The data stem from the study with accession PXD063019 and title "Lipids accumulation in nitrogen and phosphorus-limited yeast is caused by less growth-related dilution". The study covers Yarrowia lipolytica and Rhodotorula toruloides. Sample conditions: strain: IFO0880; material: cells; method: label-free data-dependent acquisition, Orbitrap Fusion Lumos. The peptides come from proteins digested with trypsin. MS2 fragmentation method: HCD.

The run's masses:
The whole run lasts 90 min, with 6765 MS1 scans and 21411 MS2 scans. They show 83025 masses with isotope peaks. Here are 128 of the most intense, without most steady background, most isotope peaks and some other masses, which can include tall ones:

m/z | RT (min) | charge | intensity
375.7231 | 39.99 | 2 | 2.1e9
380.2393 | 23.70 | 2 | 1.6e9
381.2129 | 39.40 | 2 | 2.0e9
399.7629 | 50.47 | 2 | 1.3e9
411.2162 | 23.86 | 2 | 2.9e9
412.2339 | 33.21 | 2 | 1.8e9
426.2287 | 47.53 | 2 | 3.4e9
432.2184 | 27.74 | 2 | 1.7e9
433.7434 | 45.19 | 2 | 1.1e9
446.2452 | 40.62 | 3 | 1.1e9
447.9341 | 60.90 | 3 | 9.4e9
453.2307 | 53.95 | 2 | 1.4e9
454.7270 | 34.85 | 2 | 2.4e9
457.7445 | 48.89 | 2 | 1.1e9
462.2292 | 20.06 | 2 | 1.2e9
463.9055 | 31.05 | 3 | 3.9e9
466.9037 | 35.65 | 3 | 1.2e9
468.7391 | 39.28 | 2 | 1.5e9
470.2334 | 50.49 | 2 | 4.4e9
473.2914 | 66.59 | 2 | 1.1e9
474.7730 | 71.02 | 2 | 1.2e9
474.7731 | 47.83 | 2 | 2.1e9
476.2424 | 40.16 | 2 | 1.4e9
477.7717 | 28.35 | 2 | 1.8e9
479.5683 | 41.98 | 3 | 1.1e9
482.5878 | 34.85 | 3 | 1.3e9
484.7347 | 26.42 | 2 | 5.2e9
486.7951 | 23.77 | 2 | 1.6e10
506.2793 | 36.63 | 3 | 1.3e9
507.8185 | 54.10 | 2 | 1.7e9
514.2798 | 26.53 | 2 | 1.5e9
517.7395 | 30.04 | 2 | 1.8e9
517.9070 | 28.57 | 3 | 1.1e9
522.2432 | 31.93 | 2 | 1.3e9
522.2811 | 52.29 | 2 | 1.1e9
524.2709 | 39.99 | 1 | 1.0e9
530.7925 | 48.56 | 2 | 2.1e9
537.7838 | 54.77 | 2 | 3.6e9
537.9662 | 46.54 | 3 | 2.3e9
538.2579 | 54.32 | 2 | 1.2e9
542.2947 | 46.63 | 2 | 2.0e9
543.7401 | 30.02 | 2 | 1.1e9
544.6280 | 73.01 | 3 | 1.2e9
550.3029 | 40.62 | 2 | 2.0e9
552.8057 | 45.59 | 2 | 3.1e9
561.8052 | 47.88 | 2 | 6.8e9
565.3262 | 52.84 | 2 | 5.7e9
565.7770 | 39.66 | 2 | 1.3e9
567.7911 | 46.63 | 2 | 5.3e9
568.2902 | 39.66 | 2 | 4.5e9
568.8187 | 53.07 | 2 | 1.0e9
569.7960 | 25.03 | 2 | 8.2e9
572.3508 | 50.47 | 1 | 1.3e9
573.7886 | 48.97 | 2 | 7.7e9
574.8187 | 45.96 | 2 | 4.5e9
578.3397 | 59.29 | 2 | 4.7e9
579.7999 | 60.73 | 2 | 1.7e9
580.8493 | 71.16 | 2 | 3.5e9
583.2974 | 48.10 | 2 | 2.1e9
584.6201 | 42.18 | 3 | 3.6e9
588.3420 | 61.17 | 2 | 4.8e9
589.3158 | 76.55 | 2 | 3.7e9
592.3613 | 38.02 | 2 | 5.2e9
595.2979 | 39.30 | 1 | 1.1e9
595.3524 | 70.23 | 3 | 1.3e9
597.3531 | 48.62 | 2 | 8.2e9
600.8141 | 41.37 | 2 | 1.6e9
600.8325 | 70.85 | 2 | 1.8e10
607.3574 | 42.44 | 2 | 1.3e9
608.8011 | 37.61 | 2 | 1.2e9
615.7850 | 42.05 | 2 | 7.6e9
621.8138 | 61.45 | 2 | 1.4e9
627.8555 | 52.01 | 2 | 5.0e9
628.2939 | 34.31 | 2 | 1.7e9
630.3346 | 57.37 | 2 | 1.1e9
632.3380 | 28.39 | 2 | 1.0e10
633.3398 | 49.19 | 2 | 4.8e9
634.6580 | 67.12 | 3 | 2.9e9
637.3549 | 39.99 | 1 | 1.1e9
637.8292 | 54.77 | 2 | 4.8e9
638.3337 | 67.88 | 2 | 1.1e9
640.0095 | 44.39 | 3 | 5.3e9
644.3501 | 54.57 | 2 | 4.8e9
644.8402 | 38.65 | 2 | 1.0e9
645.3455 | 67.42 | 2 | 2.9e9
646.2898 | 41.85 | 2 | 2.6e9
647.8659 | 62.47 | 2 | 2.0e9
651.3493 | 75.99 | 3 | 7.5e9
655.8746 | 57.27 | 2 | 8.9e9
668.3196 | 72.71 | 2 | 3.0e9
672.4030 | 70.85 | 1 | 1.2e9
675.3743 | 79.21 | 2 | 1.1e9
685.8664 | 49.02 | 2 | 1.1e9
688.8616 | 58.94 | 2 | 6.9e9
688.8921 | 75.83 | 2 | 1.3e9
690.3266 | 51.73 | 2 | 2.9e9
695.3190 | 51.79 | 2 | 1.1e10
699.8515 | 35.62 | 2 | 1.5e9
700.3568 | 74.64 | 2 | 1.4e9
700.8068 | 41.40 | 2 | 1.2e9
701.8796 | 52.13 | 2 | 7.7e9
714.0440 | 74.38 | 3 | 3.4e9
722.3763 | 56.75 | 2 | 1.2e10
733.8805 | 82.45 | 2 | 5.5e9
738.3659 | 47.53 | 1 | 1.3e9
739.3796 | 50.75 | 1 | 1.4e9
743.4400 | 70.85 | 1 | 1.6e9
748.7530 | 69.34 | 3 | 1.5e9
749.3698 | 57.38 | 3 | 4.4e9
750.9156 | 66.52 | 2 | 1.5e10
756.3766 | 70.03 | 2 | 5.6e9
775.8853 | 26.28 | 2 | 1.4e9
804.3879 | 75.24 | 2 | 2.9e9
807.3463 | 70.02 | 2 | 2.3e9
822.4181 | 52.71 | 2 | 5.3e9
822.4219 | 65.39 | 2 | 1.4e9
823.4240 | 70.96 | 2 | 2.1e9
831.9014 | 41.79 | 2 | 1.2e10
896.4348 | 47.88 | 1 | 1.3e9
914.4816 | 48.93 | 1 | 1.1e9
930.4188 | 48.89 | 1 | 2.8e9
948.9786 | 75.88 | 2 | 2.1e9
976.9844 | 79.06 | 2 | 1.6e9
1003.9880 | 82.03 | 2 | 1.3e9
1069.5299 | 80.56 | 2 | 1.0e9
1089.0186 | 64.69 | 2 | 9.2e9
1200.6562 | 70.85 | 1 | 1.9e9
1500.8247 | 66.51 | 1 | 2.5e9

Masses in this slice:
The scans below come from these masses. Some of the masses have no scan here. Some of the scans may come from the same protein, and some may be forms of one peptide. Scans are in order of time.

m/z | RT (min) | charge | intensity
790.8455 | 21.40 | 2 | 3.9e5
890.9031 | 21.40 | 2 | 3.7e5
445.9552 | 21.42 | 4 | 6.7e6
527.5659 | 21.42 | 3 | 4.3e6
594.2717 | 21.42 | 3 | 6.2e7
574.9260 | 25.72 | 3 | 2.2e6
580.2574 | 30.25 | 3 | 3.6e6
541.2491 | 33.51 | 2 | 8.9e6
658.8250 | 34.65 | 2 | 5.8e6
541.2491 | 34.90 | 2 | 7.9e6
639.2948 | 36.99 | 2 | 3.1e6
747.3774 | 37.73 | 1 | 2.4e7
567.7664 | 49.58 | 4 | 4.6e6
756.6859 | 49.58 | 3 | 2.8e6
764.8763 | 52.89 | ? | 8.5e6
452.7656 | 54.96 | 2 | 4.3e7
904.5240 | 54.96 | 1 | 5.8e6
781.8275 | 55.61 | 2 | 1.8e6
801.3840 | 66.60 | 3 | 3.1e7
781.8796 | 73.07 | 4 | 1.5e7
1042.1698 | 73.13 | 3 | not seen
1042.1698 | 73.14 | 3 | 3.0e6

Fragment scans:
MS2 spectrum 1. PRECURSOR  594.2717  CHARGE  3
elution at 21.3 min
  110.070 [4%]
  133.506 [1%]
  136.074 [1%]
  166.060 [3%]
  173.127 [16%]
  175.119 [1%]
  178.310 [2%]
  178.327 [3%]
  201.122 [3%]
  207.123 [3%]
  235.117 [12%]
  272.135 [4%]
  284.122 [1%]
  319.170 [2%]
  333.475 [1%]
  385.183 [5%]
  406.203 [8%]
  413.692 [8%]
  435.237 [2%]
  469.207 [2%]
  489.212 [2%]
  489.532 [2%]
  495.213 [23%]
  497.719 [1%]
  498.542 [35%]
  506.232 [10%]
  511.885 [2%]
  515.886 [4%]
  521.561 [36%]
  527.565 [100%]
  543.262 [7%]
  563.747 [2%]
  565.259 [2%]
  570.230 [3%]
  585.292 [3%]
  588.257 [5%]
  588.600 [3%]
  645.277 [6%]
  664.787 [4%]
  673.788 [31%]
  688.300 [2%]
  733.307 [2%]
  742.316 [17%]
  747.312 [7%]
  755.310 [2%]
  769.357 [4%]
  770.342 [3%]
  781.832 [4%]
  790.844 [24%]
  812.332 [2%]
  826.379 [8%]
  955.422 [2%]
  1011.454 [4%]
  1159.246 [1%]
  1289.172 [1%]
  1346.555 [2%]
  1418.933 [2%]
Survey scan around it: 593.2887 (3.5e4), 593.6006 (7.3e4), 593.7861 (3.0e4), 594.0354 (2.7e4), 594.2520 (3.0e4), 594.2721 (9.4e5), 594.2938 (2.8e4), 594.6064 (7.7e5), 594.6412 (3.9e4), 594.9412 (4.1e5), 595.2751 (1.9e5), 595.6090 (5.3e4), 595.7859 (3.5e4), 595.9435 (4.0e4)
Fragment annotation:
m/z 175.119: y1 +R
m/z 319.170: y3 +SG
m/z 406.203: y4 +S
m/z 543.262: y5 +H
m/z 272.135: y5 2+
m/z 769.357: y7 +PE
m/z 385.183: y7 2+
m/z 826.379: y8 +G
m/z 413.692: y8 2+
m/z 1011.454: y10 +GQ
m/z 506.232: y10 2+
m/z 563.747: y11 2+ +D
m/z 645.277: y12 2+ +Y
m/z 1346.555: y13 +G
m/z 673.788: y13 2+
m/z 742.316: y14 2+ +H
m/z 495.213: y14 3+
m/z 790.844: y15 2+ +P
m/z 527.565: y15 3+
m/z 565.259: y16 3+ +L
m/z 201.122: b2 +SL
m/z 435.237: b4 +PH
m/z 770.342: b7 +GYD
m/z 955.422: b9 +GQ
m/z 688.300: b13 2+
m/z 664.787: y13-H2O 2+
m/z 733.307: y14-H2O 2+
m/z 781.832: y15-H2O 2+
m/z 469.207: b9-H2O 2+
m/z 497.719: b10-H2O 2+
m/z 173.127: a2
m/z 588.600: precursor-NH3 3+
m/z 207.123: int PH-CO
m/z 235.117: int PH
m/z 284.122: int GPE
m/z 570.230: int PHGYD
m/z 110.070: immonium H
m/z 136.074: immonium Y
Sequences that fit:
1) SLPHGYDGQGPEHSSGR	very strong, 99%
From: 2-oxoglutarate dehydrogenase, mitochondrial (FGENESH: predicted gene_11.277, A0A0K3CN74)

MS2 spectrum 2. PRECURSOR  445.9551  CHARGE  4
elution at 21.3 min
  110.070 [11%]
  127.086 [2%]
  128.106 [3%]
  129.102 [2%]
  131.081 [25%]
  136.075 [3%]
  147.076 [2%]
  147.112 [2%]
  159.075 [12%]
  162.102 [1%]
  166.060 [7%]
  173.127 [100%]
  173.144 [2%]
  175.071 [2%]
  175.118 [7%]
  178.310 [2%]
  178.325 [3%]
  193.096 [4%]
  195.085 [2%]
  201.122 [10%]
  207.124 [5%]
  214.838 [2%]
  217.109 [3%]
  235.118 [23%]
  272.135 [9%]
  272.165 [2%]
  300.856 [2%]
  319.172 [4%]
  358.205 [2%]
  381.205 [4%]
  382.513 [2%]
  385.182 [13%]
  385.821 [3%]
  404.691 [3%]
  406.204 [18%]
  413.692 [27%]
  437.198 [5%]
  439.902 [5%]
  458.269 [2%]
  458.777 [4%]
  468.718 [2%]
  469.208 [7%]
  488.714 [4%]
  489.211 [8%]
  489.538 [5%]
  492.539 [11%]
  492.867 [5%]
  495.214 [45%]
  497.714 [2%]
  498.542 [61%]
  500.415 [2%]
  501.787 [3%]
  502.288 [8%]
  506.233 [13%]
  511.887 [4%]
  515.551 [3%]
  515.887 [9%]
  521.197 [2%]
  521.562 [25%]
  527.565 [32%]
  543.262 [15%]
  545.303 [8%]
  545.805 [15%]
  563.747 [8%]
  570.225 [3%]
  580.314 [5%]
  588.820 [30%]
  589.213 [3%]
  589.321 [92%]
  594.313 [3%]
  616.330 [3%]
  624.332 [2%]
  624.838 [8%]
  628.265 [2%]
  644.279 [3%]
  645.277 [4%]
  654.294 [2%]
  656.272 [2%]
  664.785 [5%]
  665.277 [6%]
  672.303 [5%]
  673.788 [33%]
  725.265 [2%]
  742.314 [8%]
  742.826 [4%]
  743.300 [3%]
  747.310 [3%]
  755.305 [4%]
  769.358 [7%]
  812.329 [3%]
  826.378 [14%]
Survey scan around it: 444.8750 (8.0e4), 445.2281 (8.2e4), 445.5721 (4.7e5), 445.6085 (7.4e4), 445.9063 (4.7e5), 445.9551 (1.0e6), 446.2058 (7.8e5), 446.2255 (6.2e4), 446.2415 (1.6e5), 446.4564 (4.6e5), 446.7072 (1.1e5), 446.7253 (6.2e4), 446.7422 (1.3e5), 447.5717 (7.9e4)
Same neutral mass as scan 1, at another charge and at about the same time. Shared peaks include that scan's y8 2+, y10 2+, y11 2+, y12 2+, y13 2+, y14 2+, y14 3+ and y15 3+.
Fragment annotation:
m/z 175.118: y1 +R
m/z 319.172: y3 +SG
m/z 406.204: y4 +S
m/z 543.262: y5 +H
m/z 272.135: y5 2+
m/z 672.303: y6 +E
m/z 769.358: y7 +P
m/z 385.182: y7 2+
m/z 826.378: y8 +G
m/z 413.692: y8 2+
m/z 506.233: y10 2+ +GQ
m/z 563.747: y11 2+ +D
m/z 645.277: y12 2+ +Y
m/z 673.788: y13 2+ +G
m/z 742.314: y14 2+ +H
m/z 495.214: y14 3+
m/z 527.565: y15 3+ +P
m/z 201.122: b2 +SL
m/z 654.294: y6-H2O
m/z 404.691: y8-H2O 2+
m/z 468.718: y9-H2O 2+
m/z 664.785: y13-H2O 2+
m/z 665.277: y13-NH3 2+
m/z 469.208: b9-H2O 2+
m/z 173.127: a2
m/z 147.076: int SS-CO
m/z 175.071: int SS
m/z 195.085: int HG
m/z 207.124: int PH-CO
m/z 235.118: int PH
m/z 570.225: int PHGYD
m/z 110.070: immonium H
m/z 136.075: immonium Y
Sequences that fit:
1) SLPHGYDGQGPEHSSGR	very strong, 99%
From: 2-oxoglutarate dehydrogenase, mitochondrial (FGENESH: predicted gene_11.277, A0A0K3CN74)

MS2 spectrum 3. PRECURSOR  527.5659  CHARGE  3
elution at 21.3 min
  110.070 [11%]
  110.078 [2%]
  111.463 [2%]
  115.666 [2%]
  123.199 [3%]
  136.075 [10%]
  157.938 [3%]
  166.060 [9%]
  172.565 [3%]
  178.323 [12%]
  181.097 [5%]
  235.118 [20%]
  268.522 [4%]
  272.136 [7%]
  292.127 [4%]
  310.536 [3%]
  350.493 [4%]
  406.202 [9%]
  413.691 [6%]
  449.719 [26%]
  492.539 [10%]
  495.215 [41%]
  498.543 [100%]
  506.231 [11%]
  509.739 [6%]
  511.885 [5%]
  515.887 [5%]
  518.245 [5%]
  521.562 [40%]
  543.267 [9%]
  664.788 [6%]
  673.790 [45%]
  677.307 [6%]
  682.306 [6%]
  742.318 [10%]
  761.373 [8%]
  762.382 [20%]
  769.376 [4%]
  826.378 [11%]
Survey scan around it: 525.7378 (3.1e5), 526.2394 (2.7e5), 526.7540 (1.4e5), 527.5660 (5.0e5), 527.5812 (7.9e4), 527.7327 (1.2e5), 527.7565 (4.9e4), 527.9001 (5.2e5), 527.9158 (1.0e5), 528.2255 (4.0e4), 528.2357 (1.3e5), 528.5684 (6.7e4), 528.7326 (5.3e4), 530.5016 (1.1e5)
Compared with scan 2, this peptide measures about 200.12 Da lighter. The two peak together, so the shorter may have broken off the longer in the ion source. The peaks in common include scan 2's y5, y5 2+, y8, y8 2+, y10 2+, y13 2+, y14 2+ and y14 3+.
Fragment annotation:
m/z 406.202: y4
m/z 543.267: y5 +H
m/z 272.136: y5 2+
m/z 826.378: y8 +GPE
m/z 413.691: y8 2+
m/z 506.231: y10 2+ +GQ
m/z 673.790: y13 2+ +GYD
m/z 742.318: y14 2+ +H
m/z 495.215: y14 3+
m/z 235.118: b2 +PH
m/z 664.788: y13-H2O 2+
m/z 521.562: precursor-H2O 3+
m/z 110.070: immonium H
m/z 136.075: immonium Y
Sequences that fit:
1) PHGYDGQGPEHSSGR	strong, 90%
From: 2-oxoglutarate dehydrogenase, mitochondrial (FGENESH: predicted gene_11.277, A0A0K3CN74)

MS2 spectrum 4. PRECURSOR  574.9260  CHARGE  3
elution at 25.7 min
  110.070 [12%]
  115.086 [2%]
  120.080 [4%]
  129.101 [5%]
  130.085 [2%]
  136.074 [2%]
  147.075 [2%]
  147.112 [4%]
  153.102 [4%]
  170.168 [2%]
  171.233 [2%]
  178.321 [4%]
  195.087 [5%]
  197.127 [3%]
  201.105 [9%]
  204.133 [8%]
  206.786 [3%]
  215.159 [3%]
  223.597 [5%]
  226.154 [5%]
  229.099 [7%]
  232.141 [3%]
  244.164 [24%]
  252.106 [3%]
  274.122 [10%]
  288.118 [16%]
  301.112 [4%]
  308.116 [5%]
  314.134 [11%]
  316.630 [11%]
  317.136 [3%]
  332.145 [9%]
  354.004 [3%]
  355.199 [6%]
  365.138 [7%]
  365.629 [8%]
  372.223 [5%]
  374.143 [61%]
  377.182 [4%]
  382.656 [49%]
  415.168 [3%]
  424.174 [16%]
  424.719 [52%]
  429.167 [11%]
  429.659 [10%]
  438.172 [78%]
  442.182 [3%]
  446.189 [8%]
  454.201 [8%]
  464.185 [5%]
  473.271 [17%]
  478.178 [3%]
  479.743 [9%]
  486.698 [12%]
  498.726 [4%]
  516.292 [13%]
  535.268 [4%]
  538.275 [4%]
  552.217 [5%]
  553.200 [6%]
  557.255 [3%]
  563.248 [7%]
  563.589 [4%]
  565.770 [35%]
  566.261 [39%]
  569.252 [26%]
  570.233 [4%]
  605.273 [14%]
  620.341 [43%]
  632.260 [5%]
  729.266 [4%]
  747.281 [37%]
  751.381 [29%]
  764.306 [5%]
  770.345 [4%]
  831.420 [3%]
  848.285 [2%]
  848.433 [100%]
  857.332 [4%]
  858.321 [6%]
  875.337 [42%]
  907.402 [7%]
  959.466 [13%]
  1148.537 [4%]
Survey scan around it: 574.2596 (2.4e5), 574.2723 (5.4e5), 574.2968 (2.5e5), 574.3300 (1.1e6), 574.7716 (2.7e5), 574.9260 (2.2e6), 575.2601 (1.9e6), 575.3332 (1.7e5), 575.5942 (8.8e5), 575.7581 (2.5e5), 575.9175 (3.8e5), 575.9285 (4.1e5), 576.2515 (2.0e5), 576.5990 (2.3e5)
Fragment annotation:
m/z 147.112: y1 +K
m/z 244.164: y2 +P
m/z 372.223: y3 +Q
m/z 473.271: y4 +T
m/z 620.341: y5 +F
m/z 751.381: y6 +M
m/z 848.433: y7 +P
m/z 424.719: y7 2+
m/z 1148.537: y10 +GDQ
m/z 195.087: b2 +HG
m/z 332.145: b3 +H
m/z 446.189: b4 +N
m/z 223.597: b4 2+
m/z 288.118: b5 2+ +E
m/z 316.630: b6 2+ +G
m/z 747.281: b7 +D
m/z 374.143: b7 2+
m/z 875.337: b8 +Q
m/z 438.172: b8 2+
m/z 486.698: b9 2+ +P
m/z 552.217: b10 2+ +M
m/z 129.101: y1-H2O
m/z 130.085: y1-NH3
m/z 226.154: y2-H2O
m/z 355.199: y3-NH3
m/z 959.466: y8-NH3
m/z 479.743: y8-H2O 2+
m/z 565.770: y10-H2O 2+
m/z 566.261: y10-NH3 2+
m/z 314.134: b3-H2O
m/z 429.167: b4-NH3
m/z 308.116: b6-NH3 2+
m/z 729.266: b7-H2O
m/z 365.138: b7-H2O 2+
m/z 365.629: b7-NH3 2+
m/z 857.332: b8-H2O
m/z 858.321: b8-NH3
m/z 429.659: b8-NH3 2+
m/z 569.252: precursor-NH3 3+
m/z 201.105: int PM-CO
m/z 229.099: int PM
m/z 301.112: int NEG
m/z 377.182: int FTQ
m/z 605.273: int PMFTQ
m/z 110.070: immonium H
m/z 120.080: immonium F
Sequences that fit:
1) HGHNEGDQPMFTQPK	very strong, 99%
From: 2-oxoglutarate dehydrogenase, mitochondrial (FGENESH: predicted gene_11.277, A0A0K3CN74)

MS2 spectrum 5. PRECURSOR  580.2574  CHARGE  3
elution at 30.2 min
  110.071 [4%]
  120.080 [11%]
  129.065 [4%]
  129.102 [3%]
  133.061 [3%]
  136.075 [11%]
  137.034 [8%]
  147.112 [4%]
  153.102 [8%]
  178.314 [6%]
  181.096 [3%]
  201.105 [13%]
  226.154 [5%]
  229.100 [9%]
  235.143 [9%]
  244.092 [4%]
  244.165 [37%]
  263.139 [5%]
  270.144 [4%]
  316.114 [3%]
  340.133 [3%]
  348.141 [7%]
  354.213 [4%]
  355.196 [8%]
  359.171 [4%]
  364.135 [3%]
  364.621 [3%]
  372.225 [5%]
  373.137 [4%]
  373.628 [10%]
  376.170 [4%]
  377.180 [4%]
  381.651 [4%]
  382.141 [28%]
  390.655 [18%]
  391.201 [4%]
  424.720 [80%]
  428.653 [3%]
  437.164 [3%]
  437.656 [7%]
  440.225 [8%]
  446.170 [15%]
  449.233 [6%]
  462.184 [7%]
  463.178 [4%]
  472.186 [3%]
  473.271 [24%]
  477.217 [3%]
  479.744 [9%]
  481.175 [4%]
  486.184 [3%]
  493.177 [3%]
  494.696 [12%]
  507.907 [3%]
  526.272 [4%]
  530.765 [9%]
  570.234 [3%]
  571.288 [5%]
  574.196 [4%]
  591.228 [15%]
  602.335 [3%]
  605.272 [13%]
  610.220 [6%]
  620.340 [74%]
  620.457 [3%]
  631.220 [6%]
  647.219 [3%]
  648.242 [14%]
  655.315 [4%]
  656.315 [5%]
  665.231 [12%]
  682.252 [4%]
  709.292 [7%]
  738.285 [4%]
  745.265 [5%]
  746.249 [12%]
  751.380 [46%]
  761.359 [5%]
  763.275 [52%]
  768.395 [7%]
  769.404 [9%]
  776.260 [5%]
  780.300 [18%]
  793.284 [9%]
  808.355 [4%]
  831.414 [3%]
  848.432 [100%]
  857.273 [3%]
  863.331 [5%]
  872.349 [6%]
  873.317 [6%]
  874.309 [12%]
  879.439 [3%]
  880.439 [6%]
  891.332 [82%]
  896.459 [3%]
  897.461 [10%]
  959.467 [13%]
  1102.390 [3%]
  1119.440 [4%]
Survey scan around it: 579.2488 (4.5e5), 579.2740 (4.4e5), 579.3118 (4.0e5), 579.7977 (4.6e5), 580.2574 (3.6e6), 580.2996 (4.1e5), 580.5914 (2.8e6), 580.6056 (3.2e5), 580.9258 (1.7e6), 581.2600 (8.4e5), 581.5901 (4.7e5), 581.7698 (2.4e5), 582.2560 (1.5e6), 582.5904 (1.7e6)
Fragment annotation:
m/z 147.112: y1 +K
m/z 244.165: y2 +P
m/z 372.225: y3 +Q
m/z 473.271: y4 +T
m/z 620.340: y5 +F
m/z 751.380: y6 +M
m/z 848.432: y7 +P
m/z 424.720: y7 2+
m/z 348.141: b3 +HGH(+15.99)
m/z 462.184: b4 +N
m/z 591.228: b5 +E
m/z 648.242: b6 +G
m/z 763.275: b7 +D
m/z 382.141: b7 2+
m/z 891.332: b8 +Q
m/z 446.170: b8 2+
m/z 494.696: b9 2+ +P
m/z 129.102: y1-H2O
m/z 226.154: y2-H2O
m/z 354.213: y3-H2O
m/z 355.196: y3-NH3
m/z 602.335: y5-H2O
m/z 831.414: y7-NH3
m/z 959.467: y8-NH3
m/z 479.744: y8-H2O 2+
m/z 574.196: b5-NH3
m/z 631.220: b6-NH3
m/z 316.114: b6-NH3 2+
m/z 745.265: b7-H2O
m/z 746.249: b7-NH3
m/z 373.137: b7-H2O 2+
m/z 373.628: b7-NH3 2+
m/z 873.317: b8-H2O
m/z 874.309: b8-NH3
m/z 437.164: b8-H2O 2+
m/z 437.656: b8-NH3 2+
m/z 486.184: b9-NH3 2+
m/z 1102.390: b10-NH3
m/z 201.105: int PM-CO
m/z 229.100: int PM
m/z 244.092: int NE
m/z 359.171: int FTQ-H2O
m/z 376.170: int PMF
m/z 377.180: int FTQ
m/z 472.186: int DQPM
m/z 477.217: int PMFT
m/z 605.272: int PMFTQ
m/z 110.071: immonium H
m/z 120.080: immonium F
Sequences that fit:
1) HGH(+15.99)NEGDQPMFTQPK	weak, 40%
2) H(+15.99)GHNEGDQPMFTQPK	very weak, 35%
The fragments leave the site open.
From: 2-oxoglutarate dehydrogenase, mitochondrial (FGENESH: predicted gene_11.277, A0A0K3CN74), if the peptide is right

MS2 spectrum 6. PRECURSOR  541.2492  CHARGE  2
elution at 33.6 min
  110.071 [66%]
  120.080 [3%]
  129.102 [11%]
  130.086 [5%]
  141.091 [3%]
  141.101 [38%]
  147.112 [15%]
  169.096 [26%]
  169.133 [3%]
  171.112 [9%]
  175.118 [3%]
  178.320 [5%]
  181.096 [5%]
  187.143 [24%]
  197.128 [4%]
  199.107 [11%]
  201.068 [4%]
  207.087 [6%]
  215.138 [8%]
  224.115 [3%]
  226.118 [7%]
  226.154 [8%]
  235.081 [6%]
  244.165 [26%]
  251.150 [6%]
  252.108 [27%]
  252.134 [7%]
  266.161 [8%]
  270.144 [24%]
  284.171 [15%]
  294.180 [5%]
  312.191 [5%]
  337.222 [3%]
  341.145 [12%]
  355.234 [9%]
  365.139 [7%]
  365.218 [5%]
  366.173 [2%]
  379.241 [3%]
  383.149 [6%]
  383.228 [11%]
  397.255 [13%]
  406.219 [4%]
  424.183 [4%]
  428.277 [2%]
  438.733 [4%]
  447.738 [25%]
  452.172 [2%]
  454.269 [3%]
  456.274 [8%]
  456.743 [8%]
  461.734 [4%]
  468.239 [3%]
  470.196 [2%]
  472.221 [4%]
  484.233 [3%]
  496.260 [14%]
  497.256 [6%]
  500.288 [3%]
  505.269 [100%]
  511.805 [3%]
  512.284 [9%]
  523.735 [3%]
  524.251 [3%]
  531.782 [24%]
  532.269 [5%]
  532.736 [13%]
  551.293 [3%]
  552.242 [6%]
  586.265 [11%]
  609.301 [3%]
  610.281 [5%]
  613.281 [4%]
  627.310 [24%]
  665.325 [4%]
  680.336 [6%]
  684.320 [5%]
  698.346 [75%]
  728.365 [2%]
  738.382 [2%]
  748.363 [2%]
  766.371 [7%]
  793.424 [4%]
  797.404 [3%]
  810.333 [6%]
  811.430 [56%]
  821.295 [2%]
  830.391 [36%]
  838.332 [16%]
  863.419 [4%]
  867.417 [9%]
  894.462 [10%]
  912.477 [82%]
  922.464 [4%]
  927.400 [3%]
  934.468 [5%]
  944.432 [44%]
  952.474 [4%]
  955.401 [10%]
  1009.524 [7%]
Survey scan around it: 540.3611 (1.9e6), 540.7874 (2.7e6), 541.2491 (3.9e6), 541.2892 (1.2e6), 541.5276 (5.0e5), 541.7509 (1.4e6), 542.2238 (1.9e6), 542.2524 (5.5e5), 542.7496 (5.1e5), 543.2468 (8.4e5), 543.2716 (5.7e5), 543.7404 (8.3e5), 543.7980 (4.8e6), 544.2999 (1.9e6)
Fragment annotation:
m/z 147.112: y1 +K
m/z 244.165: y2 +P
m/z 472.221: y3 +C(+125.05)
m/z 586.265: y5 +GG
m/z 830.391: y7 +ML
m/z 944.432: y8 +N
m/z 252.108: b2 +HN
m/z 383.149: b3 +M
m/z 610.281: b6 +LGG
m/z 838.332: b7 +C(+125.05)
m/z 129.102: y1-H2O
m/z 130.086: y1-NH3
m/z 226.154: y2-H2O
m/z 927.400: y8-NH3
m/z 235.081: b2-NH3
m/z 365.139: b3-H2O
m/z 224.115: a2
m/z 810.333: a7
m/z 532.736: precursor-NH3 2+
m/z 110.071: immonium H
Sequences that fit:
1) HNMLGGC(+125.05)PK	very strong, 99%
From: Glutathione S-transferase class-mu 26 kDa isozyme (P08515, Schistosoma japonicum)
Likely also present: APTLADDLHK, 2+, precursor 540.79. Ions: b2 169.096, b3 270.144, y2 284.171, b4 383.228, y3 397.255, b5 454.269, y4 512.284, y5 627.310, b7 684.320, y6 698.346, b8 797.404, y7 811.430, y8 912.477, y9 1009.524

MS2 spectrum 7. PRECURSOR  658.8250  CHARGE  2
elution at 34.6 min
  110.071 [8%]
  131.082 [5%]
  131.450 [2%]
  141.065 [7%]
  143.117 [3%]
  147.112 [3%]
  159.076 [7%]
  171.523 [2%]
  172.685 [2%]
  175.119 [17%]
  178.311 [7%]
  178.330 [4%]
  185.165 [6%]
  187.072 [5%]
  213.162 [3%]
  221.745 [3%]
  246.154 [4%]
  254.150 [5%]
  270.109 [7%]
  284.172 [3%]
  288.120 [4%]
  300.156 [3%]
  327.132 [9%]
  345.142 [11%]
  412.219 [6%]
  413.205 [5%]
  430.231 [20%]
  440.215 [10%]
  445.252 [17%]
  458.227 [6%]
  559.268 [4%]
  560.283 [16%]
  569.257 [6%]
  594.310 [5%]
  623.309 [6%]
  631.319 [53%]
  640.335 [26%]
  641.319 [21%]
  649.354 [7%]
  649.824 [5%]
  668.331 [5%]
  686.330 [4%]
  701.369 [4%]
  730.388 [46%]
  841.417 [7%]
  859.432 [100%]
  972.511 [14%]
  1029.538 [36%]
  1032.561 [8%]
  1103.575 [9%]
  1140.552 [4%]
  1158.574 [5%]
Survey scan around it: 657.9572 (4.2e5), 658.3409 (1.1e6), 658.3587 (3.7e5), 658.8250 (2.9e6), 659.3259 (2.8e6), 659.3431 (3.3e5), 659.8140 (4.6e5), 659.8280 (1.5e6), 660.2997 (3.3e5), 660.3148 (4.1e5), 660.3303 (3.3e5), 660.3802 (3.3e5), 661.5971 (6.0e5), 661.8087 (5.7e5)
Fragment annotation:
m/z 175.119: y1 +R
m/z 246.154: y2 +A
m/z 445.252: y4 +AQ
m/z 560.283: y5 +D
m/z 631.319: y6 +A
m/z 730.388: y7 +V
m/z 859.432: y8 +E
m/z 972.511: y9 +I
m/z 1029.538: y10 +G
m/z 1158.574: y11 +E
m/z 159.076: b2 +GT
m/z 288.120: b3 +E
m/z 345.142: b4 +G
m/z 458.227: b5 +I
m/z 686.330: b7 +EV
m/z 841.417: y8-H2O
m/z 1140.552: y11-H2O
m/z 141.065: b2-H2O
m/z 270.109: b3-H2O
m/z 327.132: b4-H2O
m/z 440.215: b5-H2O
m/z 569.257: b6-H2O
m/z 668.331: b7-H2O
m/z 131.082: a2
m/z 430.231: a5
m/z 649.824: precursor-H2O 2+
m/z 187.072: int EG
m/z 300.156: int EGI
Sequences that fit:
1) GTEGIEVADAQAR	very strong, 99%
From: Proteophosphoglycan ppg4 (FGENESH: predicted gene_7.456, A0A0K3CI82)

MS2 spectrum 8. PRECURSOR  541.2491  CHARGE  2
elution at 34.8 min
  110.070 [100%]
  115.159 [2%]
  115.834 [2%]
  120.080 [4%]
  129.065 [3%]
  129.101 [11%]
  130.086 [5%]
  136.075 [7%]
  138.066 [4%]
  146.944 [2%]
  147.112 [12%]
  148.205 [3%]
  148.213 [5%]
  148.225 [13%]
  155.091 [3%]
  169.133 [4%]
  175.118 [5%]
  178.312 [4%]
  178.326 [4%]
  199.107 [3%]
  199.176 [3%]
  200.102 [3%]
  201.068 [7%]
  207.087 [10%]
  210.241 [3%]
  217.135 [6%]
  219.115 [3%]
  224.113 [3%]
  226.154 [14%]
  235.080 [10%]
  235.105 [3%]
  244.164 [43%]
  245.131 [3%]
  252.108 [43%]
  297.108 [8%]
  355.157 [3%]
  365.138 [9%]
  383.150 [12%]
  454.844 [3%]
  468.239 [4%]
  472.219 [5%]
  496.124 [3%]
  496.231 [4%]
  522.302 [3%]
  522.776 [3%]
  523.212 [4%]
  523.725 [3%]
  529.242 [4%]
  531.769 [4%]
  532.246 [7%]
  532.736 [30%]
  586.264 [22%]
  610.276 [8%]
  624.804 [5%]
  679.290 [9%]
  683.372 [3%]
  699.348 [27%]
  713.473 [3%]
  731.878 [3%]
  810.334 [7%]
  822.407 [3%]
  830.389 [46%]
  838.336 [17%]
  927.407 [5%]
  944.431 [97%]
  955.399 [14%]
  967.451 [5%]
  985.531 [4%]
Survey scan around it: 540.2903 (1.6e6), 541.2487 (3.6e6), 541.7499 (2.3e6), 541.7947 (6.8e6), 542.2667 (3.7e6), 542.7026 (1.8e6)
The same precursor as scan 6. Shared peaks include that scan's b6, b7, y1, y2, y3, y5, y7 and y8.
Fragment annotation:
m/z 147.112: y1 +K
m/z 244.164: y2 +P
m/z 472.219: y3 +C(+125.05)
m/z 529.242: y4 +G
m/z 586.264: y5 +G
m/z 699.348: y6 +L
m/z 830.389: y7 +M
m/z 944.431: y8 +N
m/z 252.108: b2 +HN
m/z 383.150: b3 +M
m/z 496.231: b4 +L
m/z 610.276: b6 +GG
m/z 838.336: b7 +C(+125.05)
m/z 129.101: y1-H2O
m/z 130.086: y1-NH3
m/z 226.154: y2-H2O
m/z 927.407: y8-NH3
m/z 235.080: b2-NH3
m/z 365.138: b3-H2O
m/z 224.113: a2
m/z 355.157: a3
m/z 468.239: a4
m/z 810.334: a7
m/z 532.246: precursor-H2O 2+
m/z 532.736: precursor-NH3 2+
m/z 217.135: int ML-CO
m/z 245.131: int ML
m/z 110.070: immonium H
Sequences that fit:
1) HNMLGGC(+125.05)PK	very strong, 99%
From: Glutathione S-transferase class-mu 26 kDa isozyme (P08515, Schistosoma japonicum)

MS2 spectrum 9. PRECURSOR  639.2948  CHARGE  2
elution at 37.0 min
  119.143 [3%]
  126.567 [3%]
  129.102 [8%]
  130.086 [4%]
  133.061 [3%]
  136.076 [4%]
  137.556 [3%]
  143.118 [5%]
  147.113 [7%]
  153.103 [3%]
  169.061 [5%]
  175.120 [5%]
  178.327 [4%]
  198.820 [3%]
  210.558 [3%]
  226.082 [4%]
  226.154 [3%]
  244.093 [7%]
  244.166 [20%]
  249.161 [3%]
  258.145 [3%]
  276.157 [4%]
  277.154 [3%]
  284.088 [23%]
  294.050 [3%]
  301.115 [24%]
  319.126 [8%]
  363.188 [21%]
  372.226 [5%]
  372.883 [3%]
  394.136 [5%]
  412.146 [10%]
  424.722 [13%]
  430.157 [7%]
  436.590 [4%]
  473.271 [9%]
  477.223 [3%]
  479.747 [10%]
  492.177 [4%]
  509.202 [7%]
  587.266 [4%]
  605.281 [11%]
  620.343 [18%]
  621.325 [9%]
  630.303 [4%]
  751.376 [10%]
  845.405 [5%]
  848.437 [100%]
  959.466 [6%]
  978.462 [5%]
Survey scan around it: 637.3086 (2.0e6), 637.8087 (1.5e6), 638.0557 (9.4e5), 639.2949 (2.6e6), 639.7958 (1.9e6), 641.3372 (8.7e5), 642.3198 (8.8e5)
Against scan 4, the neutral mass is about 445.18 Da lighter. The peaks in common include that scan's y1, y2, y3, y4, y5, y6, y7 and y7 2+. Moved by the same mass: scan 4's b8 to 430.157 (b4 here).
Fragment annotation:
m/z 147.113: y1 +K
m/z 244.166: y2 +P
m/z 372.226: y3 +Q
m/z 473.271: y4 +T
m/z 620.343: y5 +F
m/z 751.376: y6 +M
m/z 848.437: y7 +P
m/z 424.722: y7 2+
m/z 430.157: b4
m/z 129.102: y1-H2O
m/z 130.086: y1-NH3
m/z 226.154: y2-H2O
m/z 959.466: y8-NH3
m/z 479.747: y8-H2O 2+
m/z 169.061: b2-H2O
m/z 284.088: b3-H2O
m/z 412.146: b4-H2O
m/z 509.202: b5-H2O
m/z 244.093: int DQ
m/z 301.115: int GDQ
Sequences that fit:
1) EGDQPMFTQPK	very strong, 99%
From: 2-oxoglutarate dehydrogenase, mitochondrial (FGENESH: predicted gene_11.277, A0A0K3CN74)

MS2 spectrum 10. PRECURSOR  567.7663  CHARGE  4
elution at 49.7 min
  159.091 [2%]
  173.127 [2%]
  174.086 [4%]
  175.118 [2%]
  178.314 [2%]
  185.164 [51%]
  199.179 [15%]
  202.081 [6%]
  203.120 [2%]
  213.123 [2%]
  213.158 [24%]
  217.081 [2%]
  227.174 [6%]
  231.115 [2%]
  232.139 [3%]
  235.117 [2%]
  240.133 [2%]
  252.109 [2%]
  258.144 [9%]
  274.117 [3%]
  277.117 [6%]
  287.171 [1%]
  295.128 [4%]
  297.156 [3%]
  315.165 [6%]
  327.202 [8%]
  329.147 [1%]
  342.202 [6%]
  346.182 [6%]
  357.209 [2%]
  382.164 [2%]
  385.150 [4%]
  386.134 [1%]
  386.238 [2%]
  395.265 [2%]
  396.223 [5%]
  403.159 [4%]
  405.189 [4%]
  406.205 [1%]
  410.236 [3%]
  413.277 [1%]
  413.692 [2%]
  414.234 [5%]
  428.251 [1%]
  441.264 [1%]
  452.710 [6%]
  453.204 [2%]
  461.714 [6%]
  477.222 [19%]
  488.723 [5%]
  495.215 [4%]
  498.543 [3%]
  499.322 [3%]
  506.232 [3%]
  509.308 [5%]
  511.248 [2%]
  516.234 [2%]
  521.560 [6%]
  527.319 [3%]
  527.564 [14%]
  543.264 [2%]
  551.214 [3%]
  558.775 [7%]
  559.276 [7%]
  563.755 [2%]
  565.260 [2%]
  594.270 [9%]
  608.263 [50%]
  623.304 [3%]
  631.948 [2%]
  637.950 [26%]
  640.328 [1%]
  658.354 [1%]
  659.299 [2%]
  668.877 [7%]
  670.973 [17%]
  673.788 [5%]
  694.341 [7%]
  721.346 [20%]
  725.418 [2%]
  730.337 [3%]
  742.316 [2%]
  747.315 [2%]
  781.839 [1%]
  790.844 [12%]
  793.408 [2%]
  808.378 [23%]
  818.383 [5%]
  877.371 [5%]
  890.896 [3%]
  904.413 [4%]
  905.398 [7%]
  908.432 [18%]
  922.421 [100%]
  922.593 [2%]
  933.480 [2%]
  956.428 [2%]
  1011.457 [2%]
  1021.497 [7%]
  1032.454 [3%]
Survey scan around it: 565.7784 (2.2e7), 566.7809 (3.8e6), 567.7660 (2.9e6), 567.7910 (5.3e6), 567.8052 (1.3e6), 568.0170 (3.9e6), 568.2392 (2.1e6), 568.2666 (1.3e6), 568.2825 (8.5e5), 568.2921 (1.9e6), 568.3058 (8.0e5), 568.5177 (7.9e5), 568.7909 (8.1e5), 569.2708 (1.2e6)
Relative to scan 1, this peptide measures about 487.24 Da heavier. Recurring here: that scan's y10, y10 2+, y13 2+, y14 2+, y14 3+, y15 2+, y15 3+ and y16 3+.
Fragment annotation:
m/z 175.118: y1 +R
m/z 232.139: y2 +G
m/z 406.205: y4 +SS
m/z 543.264: y5 +H
m/z 413.692: y8 2+ +GPE
m/z 1011.457: y10 +GQ
m/z 506.232: y10 2+
m/z 673.788: y13 2+ +GYD
m/z 742.316: y14 2+ +H
m/z 495.215: y14 3+
m/z 790.844: y15 2+ +P
m/z 527.564: y15 3+
m/z 565.260: y16 3+ +L
m/z 890.896: y17 2+ +S
m/z 594.270: y17 3+
m/z 956.428: y18 2+ +M
m/z 637.950: y18 3+
m/z 670.973: y19 3+ +V
m/z 258.144: b3 +SGL
m/z 357.209: b4 +V
m/z 781.839: y15-H2O 2+
m/z 240.133: b3-H2O
Sequences that fit:
1) SGLVMSLPHGYDGQGPEHSSGR	very strong, 99%
From: 2-oxoglutarate dehydrogenase, mitochondrial (FGENESH: predicted gene_11.277, A0A0K3CN74)
Likely also present: LVNSLMMNGR, 2+, precursor 567.79. Ions: b2 213.158, b3 327.202, y3 346.182, b4 414.234, y4 477.222, b5 527.319, y5 608.263, b6 658.354, y6 721.346, y7 808.378, y8 922.421

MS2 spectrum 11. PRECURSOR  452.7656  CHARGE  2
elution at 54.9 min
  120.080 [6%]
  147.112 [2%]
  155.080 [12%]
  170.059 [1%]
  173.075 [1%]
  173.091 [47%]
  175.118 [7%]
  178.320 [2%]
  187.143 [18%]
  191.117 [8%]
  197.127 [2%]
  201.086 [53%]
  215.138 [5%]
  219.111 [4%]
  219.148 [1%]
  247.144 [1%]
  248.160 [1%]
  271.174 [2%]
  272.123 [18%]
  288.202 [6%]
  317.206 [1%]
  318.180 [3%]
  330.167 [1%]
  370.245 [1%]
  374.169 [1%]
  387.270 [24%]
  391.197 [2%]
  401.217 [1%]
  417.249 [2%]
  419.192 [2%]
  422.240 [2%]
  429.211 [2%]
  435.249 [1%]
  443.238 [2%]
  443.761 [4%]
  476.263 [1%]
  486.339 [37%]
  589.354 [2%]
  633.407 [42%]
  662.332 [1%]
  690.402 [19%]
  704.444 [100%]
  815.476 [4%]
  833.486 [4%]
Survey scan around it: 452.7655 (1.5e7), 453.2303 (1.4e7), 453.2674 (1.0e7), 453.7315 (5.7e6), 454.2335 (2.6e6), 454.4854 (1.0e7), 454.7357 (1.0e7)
Fragment annotation:
m/z 175.118: y1 +R
m/z 288.202: y2 +L
m/z 387.270: y3 +V
m/z 486.339: y4 +V
m/z 633.407: y5 +F
m/z 317.206: y5 2+
m/z 704.444: y6 +A
m/z 833.486: y7 +E
m/z 417.249: y7 2+
m/z 201.086: b2 +AE
m/z 272.123: b3 +A
m/z 419.192: b4 +F
m/z 271.174: y2-NH3
m/z 370.245: y3-NH3
m/z 815.476: y7-H2O
m/z 173.091: a2
m/z 391.197: a4
m/z 443.761: precursor-H2O 2+
m/z 191.117: int AF-CO
m/z 219.111: int AF
m/z 219.148: int FV-CO
m/z 247.144: int FV
m/z 318.180: int AFV
m/z 120.080: immonium F
Sequences that fit:
1) AEAFVVLR	very strong, 99%
From: Actin-related protein 2/3 complex subunit 4 (FGENESH: predicted gene_3.395, A0A0K3CB14)

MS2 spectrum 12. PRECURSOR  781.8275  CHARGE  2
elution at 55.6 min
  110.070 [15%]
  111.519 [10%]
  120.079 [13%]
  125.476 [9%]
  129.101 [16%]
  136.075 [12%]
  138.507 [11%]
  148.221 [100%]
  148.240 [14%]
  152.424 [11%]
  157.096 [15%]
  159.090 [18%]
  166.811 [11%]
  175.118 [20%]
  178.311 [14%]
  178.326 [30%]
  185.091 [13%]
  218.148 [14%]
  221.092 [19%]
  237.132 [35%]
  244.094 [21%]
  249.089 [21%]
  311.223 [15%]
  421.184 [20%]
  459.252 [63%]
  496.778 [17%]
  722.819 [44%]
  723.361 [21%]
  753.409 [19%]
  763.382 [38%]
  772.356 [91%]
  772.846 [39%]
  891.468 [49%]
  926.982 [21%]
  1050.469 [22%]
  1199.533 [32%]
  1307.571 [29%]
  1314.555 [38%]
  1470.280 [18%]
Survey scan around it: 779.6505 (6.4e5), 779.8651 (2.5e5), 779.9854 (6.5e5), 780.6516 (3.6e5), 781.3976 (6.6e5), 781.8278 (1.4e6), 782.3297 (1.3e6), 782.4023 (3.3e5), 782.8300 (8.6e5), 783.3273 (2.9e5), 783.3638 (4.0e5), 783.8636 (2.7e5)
Fragment annotation: -
Sequences that fit: unidentified

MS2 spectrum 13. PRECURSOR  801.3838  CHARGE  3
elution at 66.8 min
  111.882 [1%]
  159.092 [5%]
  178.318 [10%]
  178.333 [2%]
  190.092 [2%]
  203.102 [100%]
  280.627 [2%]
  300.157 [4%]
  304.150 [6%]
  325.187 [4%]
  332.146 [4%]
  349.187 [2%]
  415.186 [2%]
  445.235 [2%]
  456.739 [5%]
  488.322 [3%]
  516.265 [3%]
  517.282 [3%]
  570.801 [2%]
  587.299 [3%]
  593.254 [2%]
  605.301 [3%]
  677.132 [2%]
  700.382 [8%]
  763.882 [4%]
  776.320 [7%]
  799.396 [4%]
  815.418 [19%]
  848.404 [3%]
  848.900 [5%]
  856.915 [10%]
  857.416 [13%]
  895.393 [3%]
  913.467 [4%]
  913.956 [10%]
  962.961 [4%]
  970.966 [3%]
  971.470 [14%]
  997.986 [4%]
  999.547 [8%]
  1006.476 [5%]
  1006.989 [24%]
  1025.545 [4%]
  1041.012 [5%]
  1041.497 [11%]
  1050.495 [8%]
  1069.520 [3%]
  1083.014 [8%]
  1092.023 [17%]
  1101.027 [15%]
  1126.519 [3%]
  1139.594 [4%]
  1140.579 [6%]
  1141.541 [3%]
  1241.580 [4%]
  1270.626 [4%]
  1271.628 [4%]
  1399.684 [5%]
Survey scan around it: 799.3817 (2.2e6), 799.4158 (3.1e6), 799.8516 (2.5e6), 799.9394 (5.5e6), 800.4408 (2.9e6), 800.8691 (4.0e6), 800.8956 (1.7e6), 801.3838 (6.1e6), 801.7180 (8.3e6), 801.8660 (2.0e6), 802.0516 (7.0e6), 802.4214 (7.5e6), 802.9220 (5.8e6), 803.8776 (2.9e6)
Fragment annotation:
m/z 203.102: y2 +PS
m/z 304.150: y3 +T
m/z 332.146: b3 +GHH
m/z 445.235: b4 +I
m/z 516.265: b5 +A
m/z 587.299: b6 +A
m/z 700.382: b7 +L
m/z 815.418: b8 +D
m/z 456.739: b9 2+ +P
m/z 1025.545: b10 +L
m/z 1139.594: b11 +N
m/z 1270.626: b12 +M
m/z 763.882: b14 2+ +QQ
m/z 799.396: b15 2+ +A
m/z 856.915: b16 2+ +D
m/z 913.467: b17 2+ +L
m/z 970.966: b18 2+ +D
m/z 1006.476: b19 2+ +A
m/z 848.404: b16-NH3 2+
m/z 997.986: b19-NH3 2+
m/z 1041.012: b20-H2O 2+
m/z 1041.497: b20-NH3 2+
m/z 1092.023: b21-NH3 2+
m/z 300.157: int ALD
m/z 325.187: int PLN
m/z 848.900: b16-NH3 2+ iso1
m/z 857.416: b16 2+ iso1
m/z 1271.628: b12 iso1
Sequences that fit:
1) GHHIAALDPLNMQQADLDASTPS	very strong, 99%
From: 2-oxoglutarate dehydrogenase, mitochondrial (FGENESH: predicted gene_11.277, A0A0K3CN74)

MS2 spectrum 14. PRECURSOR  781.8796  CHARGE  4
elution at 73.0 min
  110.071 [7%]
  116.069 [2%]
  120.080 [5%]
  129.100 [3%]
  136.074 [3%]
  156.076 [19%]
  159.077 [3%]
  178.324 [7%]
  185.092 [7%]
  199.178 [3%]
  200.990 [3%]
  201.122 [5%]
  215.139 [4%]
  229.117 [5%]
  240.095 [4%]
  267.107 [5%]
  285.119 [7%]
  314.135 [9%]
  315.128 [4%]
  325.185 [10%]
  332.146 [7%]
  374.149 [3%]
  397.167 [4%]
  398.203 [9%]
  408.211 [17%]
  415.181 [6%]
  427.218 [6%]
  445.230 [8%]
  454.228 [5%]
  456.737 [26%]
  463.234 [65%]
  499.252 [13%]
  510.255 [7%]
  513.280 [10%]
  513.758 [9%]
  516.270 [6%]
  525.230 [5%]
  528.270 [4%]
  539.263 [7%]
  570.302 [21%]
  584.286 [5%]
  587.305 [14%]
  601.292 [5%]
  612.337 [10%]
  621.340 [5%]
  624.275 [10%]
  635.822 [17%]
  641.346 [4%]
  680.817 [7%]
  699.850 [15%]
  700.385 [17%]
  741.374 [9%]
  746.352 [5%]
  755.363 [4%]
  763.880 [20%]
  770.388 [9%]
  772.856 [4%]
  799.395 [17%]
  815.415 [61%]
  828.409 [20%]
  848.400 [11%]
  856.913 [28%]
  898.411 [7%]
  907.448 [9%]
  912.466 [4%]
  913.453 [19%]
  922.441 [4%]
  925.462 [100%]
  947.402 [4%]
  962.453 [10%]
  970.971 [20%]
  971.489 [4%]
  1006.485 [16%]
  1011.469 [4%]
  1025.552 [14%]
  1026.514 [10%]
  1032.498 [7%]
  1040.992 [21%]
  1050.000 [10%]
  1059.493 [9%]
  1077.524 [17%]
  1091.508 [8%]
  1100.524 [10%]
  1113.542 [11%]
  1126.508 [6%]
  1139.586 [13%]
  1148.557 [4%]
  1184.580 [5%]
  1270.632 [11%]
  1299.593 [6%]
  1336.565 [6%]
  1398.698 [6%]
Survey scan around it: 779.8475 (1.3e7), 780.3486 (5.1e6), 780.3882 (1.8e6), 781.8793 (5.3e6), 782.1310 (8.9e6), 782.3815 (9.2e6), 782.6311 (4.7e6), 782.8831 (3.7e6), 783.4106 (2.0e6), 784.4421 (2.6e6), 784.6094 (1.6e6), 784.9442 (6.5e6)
Against scan 13, the neutral mass is about 722.36 Da heavier. Shared peaks include scan 13's b11, b12, b14 2+, b15 2+, b16 2+, b17 2+, b18 2+ and b19 2+. Moved by the same mass: scan 13's y2 to 925.462 (y8 here), y3 to 1026.514 (y9 here).
Fragment annotation:
m/z 156.076: y1 +H
m/z 285.119: y2 +E
m/z 398.203: y3 +I
m/z 499.252: y4 +T
m/z 612.337: y5 +L
m/z 741.374: y6 +E
m/z 828.409: y7 +S
m/z 925.462: y8 +P
m/z 463.234: y8 2+
m/z 1026.514: y9 +T
m/z 513.758: y9 2+
m/z 1113.542: y10 +S
m/z 1184.580: y11 +A
m/z 1299.593: y12 +D
m/z 332.146: b3 +GHH
m/z 445.230: b4 +I
m/z 516.270: b5 +A
m/z 587.305: b6 +A
m/z 700.385: b7 +L
m/z 815.415: b8 +D
m/z 408.211: b8 2+
m/z 912.466: b9 +P
m/z 456.737: b9 2+
m/z 1025.552: b10 +L
m/z 513.280: b10 2+
m/z 1139.586: b11 +N
m/z 570.302: b11 2+
m/z 1270.632: b12 +M
m/z 635.822: b12 2+
m/z 1398.698: b13 +Q
m/z 699.850: b13 2+
m/z 763.880: b14 2+ +Q
m/z 799.395: b15 2+ +A
m/z 856.913: b16 2+ +D
m/z 913.453: b17 2+ +L
m/z 970.971: b18 2+ +D
m/z 1006.485: b19 2+ +A
m/z 1050.000: b20 2+ +S
m/z 1100.524: b21 2+ +T
m/z 267.107: y2-H2O
m/z 907.448: y8-H2O
m/z 454.228: y8-H2O 2+
m/z 314.135: b3-H2O
m/z 427.218: b4-H2O
m/z 755.363: b14-NH3 2+
m/z 848.400: b16-NH3 2+
m/z 962.453: b18-NH3 2+
m/z 1040.992: b20-H2O 2+
m/z 1091.508: b21-H2O 2+
m/z 159.077: int AS
m/z 185.092: int PS
m/z 201.122: int LD-CO
m/z 215.139: int LT
m/z 229.117: int LD
m/z 315.128: int QAD
m/z 325.185: int PLN
m/z 374.149: int NMQ
m/z 415.181: int ADLD
m/z 528.270: int PSELT
m/z 584.286: int PLNMQ
m/z 641.346: int PSELTI
m/z 110.071: immonium H
Sequences that fit:
1) GHHIAALDPLNMQQADLDASTPSELTIEH	very strong, 98%
From: 2-oxoglutarate dehydrogenase, mitochondrial (FGENESH: predicted gene_11.277, A0A0K3CN74)

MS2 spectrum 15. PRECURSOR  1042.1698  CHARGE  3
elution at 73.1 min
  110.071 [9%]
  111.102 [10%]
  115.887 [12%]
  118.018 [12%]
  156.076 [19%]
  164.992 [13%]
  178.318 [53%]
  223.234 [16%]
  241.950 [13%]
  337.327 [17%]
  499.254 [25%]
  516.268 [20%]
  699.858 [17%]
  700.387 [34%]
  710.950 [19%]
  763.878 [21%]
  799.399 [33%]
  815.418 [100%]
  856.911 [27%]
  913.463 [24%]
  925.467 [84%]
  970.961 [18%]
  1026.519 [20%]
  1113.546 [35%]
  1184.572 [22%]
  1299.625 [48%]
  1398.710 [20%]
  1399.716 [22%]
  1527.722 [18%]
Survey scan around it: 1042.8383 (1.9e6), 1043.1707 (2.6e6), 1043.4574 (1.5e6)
Same neutral mass as scan 14, in a different charge state and at about the same time. Shared peaks include scan 14's b17 2+, b18 2+, y1, y4, y8, y9, y10 and y11.
Fragment annotation:
m/z 156.076: y1 +H
m/z 499.254: y4 +TIE
m/z 925.467: y8
m/z 1026.519: y9 +T
m/z 1113.546: y10 +S
m/z 1184.572: y11 +A
m/z 1299.625: y12 +D
m/z 1527.722: y14 +DL
m/z 516.268: b5
m/z 700.387: b7 +AL
m/z 815.418: b8 +D
m/z 1398.710: b13
m/z 699.858: b13 2+
m/z 763.878: b14 2+ +Q
m/z 799.399: b15 2+ +A
m/z 856.911: b16 2+ +D
m/z 913.463: b17 2+ +L
m/z 970.961: b18 2+ +D
m/z 110.071: immonium H
m/z 1399.716: b13 iso1
Sequences that fit:
1) GHHIAALDPLNMQQADLDASTPSELTIEH	very strong, 99%
From: 2-oxoglutarate dehydrogenase, mitochondrial (FGENESH: predicted gene_11.277, A0A0K3CN74)

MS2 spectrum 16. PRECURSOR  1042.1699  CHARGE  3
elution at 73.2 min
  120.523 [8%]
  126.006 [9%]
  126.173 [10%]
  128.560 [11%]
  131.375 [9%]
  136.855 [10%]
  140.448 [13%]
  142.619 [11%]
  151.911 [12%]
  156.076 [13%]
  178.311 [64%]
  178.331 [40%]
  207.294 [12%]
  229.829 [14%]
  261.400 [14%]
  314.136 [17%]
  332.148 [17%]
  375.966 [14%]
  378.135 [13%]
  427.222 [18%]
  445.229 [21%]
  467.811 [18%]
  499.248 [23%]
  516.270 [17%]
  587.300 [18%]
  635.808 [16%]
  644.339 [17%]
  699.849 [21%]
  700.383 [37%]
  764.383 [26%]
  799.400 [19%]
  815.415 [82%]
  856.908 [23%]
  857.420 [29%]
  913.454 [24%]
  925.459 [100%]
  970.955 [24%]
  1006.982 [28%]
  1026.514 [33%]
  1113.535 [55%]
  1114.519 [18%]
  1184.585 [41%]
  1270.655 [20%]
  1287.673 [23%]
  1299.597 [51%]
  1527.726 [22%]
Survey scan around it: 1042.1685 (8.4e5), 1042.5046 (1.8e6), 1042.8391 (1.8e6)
Same precursor as scan 15 and at about the same time. The peaks in common include that scan's y1, y4, y8, y9, y10, y11, y12 and y14.
Fragment annotation:
m/z 156.076: y1 +H
m/z 499.248: y4 +TIE
m/z 925.459: y8
m/z 1026.514: y9 +T
m/z 1113.535: y10 +S
m/z 1184.585: y11 +A
m/z 1299.597: y12 +D
m/z 1527.726: y14 +DL
m/z 332.148: b3 +GHH
m/z 445.229: b4 +I
m/z 516.270: b5 +A
m/z 587.300: b6 +A
m/z 700.383: b7 +L
m/z 815.415: b8 +D
m/z 1270.655: b12
m/z 699.849: b13 2+ +Q
m/z 799.400: b15 2+ +QA
m/z 856.908: b16 2+ +D
m/z 913.454: b17 2+ +L
m/z 970.955: b18 2+ +D
m/z 314.136: b3-H2O
m/z 427.222: b4-H2O
Sequences that fit:
1) GHHIAALDPLNMQQADLDASTPSELTIEH	very strong, 99%
From: 2-oxoglutarate dehydrogenase, mitochondrial (FGENESH: predicted gene_11.277, A0A0K3CN74)

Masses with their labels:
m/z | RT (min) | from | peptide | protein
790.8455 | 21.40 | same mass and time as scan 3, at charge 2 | PHGYDGQGPEHSSGR | 2-oxoglutarate dehydrogenase, mitochondrial (A0A0K3CN74)
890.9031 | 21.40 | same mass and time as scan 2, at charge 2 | SLPHGYDGQGPEHSSGR | 2-oxoglutarate dehydrogenase, mitochondrial (A0A0K3CN74)
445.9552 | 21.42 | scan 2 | SLPHGYDGQGPEHSSGR | 2-oxoglutarate dehydrogenase, mitochondrial (A0A0K3CN74)
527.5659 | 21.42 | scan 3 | PHGYDGQGPEHSSGR | 2-oxoglutarate dehydrogenase, mitochondrial (A0A0K3CN74)
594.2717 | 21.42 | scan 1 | SLPHGYDGQGPEHSSGR | 2-oxoglutarate dehydrogenase, mitochondrial (A0A0K3CN74)
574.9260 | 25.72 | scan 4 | HGHNEGDQPMFTQPK | 2-oxoglutarate dehydrogenase, mitochondrial (A0A0K3CN74)
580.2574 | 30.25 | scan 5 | HGH(+15.99)NEGDQPMFTQPK (only a guess) | 2-oxoglutarate dehydrogenase, mitochondrial (A0A0K3CN74), if the peptide is right
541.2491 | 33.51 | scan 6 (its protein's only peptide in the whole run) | HNMLGGC(+125.05)PK | Glutathione S-transferase class-mu 26 kDa isozyme (P08515) (rests on one peptide)
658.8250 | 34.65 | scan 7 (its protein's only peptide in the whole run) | GTEGIEVADAQAR | Proteophosphoglycan ppg4 (A0A0K3CI82) (rests on one peptide)
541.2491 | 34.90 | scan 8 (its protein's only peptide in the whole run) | HNMLGGC(+125.05)PK | Glutathione S-transferase class-mu 26 kDa isozyme (P08515) (rests on one peptide)
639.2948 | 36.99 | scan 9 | EGDQPMFTQPK | 2-oxoglutarate dehydrogenase, mitochondrial (A0A0K3CN74)
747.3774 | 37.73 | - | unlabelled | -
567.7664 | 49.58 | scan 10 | SGLVMSLPHGYDGQGPEHSSGR | 2-oxoglutarate dehydrogenase, mitochondrial (A0A0K3CN74)
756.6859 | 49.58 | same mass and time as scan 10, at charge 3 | SGLVMSLPHGYDGQGPEHSSGR | 2-oxoglutarate dehydrogenase, mitochondrial (A0A0K3CN74)
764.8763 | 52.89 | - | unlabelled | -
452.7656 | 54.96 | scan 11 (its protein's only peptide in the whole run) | AEAFVVLR | Actin-related protein 2/3 complex subunit 4 (A0A0K3CB14) (rests on one peptide)
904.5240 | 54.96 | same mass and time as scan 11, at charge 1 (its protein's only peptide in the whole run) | AEAFVVLR | Actin-related protein 2/3 complex subunit 4 (A0A0K3CB14) (rests on one peptide)
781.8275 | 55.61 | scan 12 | unlabelled | -
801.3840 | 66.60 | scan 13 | GHHIAALDPLNMQQADLDASTPS | 2-oxoglutarate dehydrogenase, mitochondrial (A0A0K3CN74)
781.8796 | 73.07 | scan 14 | GHHIAALDPLNMQQADLDASTPSELTIEH | 2-oxoglutarate dehydrogenase, mitochondrial (A0A0K3CN74)
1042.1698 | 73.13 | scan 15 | GHHIAALDPLNMQQADLDASTPSELTIEH | 2-oxoglutarate dehydrogenase, mitochondrial (A0A0K3CN74)
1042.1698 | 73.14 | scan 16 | GHHIAALDPLNMQQADLDASTPSELTIEH | 2-oxoglutarate dehydrogenase, mitochondrial (A0A0K3CN74)

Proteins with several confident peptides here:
- Scans 1, 2, 3, 4, 9, 10, 13, 14, 15 and 16: 7 peptides of 2-oxoglutarate dehydrogenase, mitochondrial (FGENESH: predicted gene_11.277, A0A0K3CN74). These scans cover residues 250-278, 617-631 and 878-899 of its 1141 residues. Scan 5 may belong here too.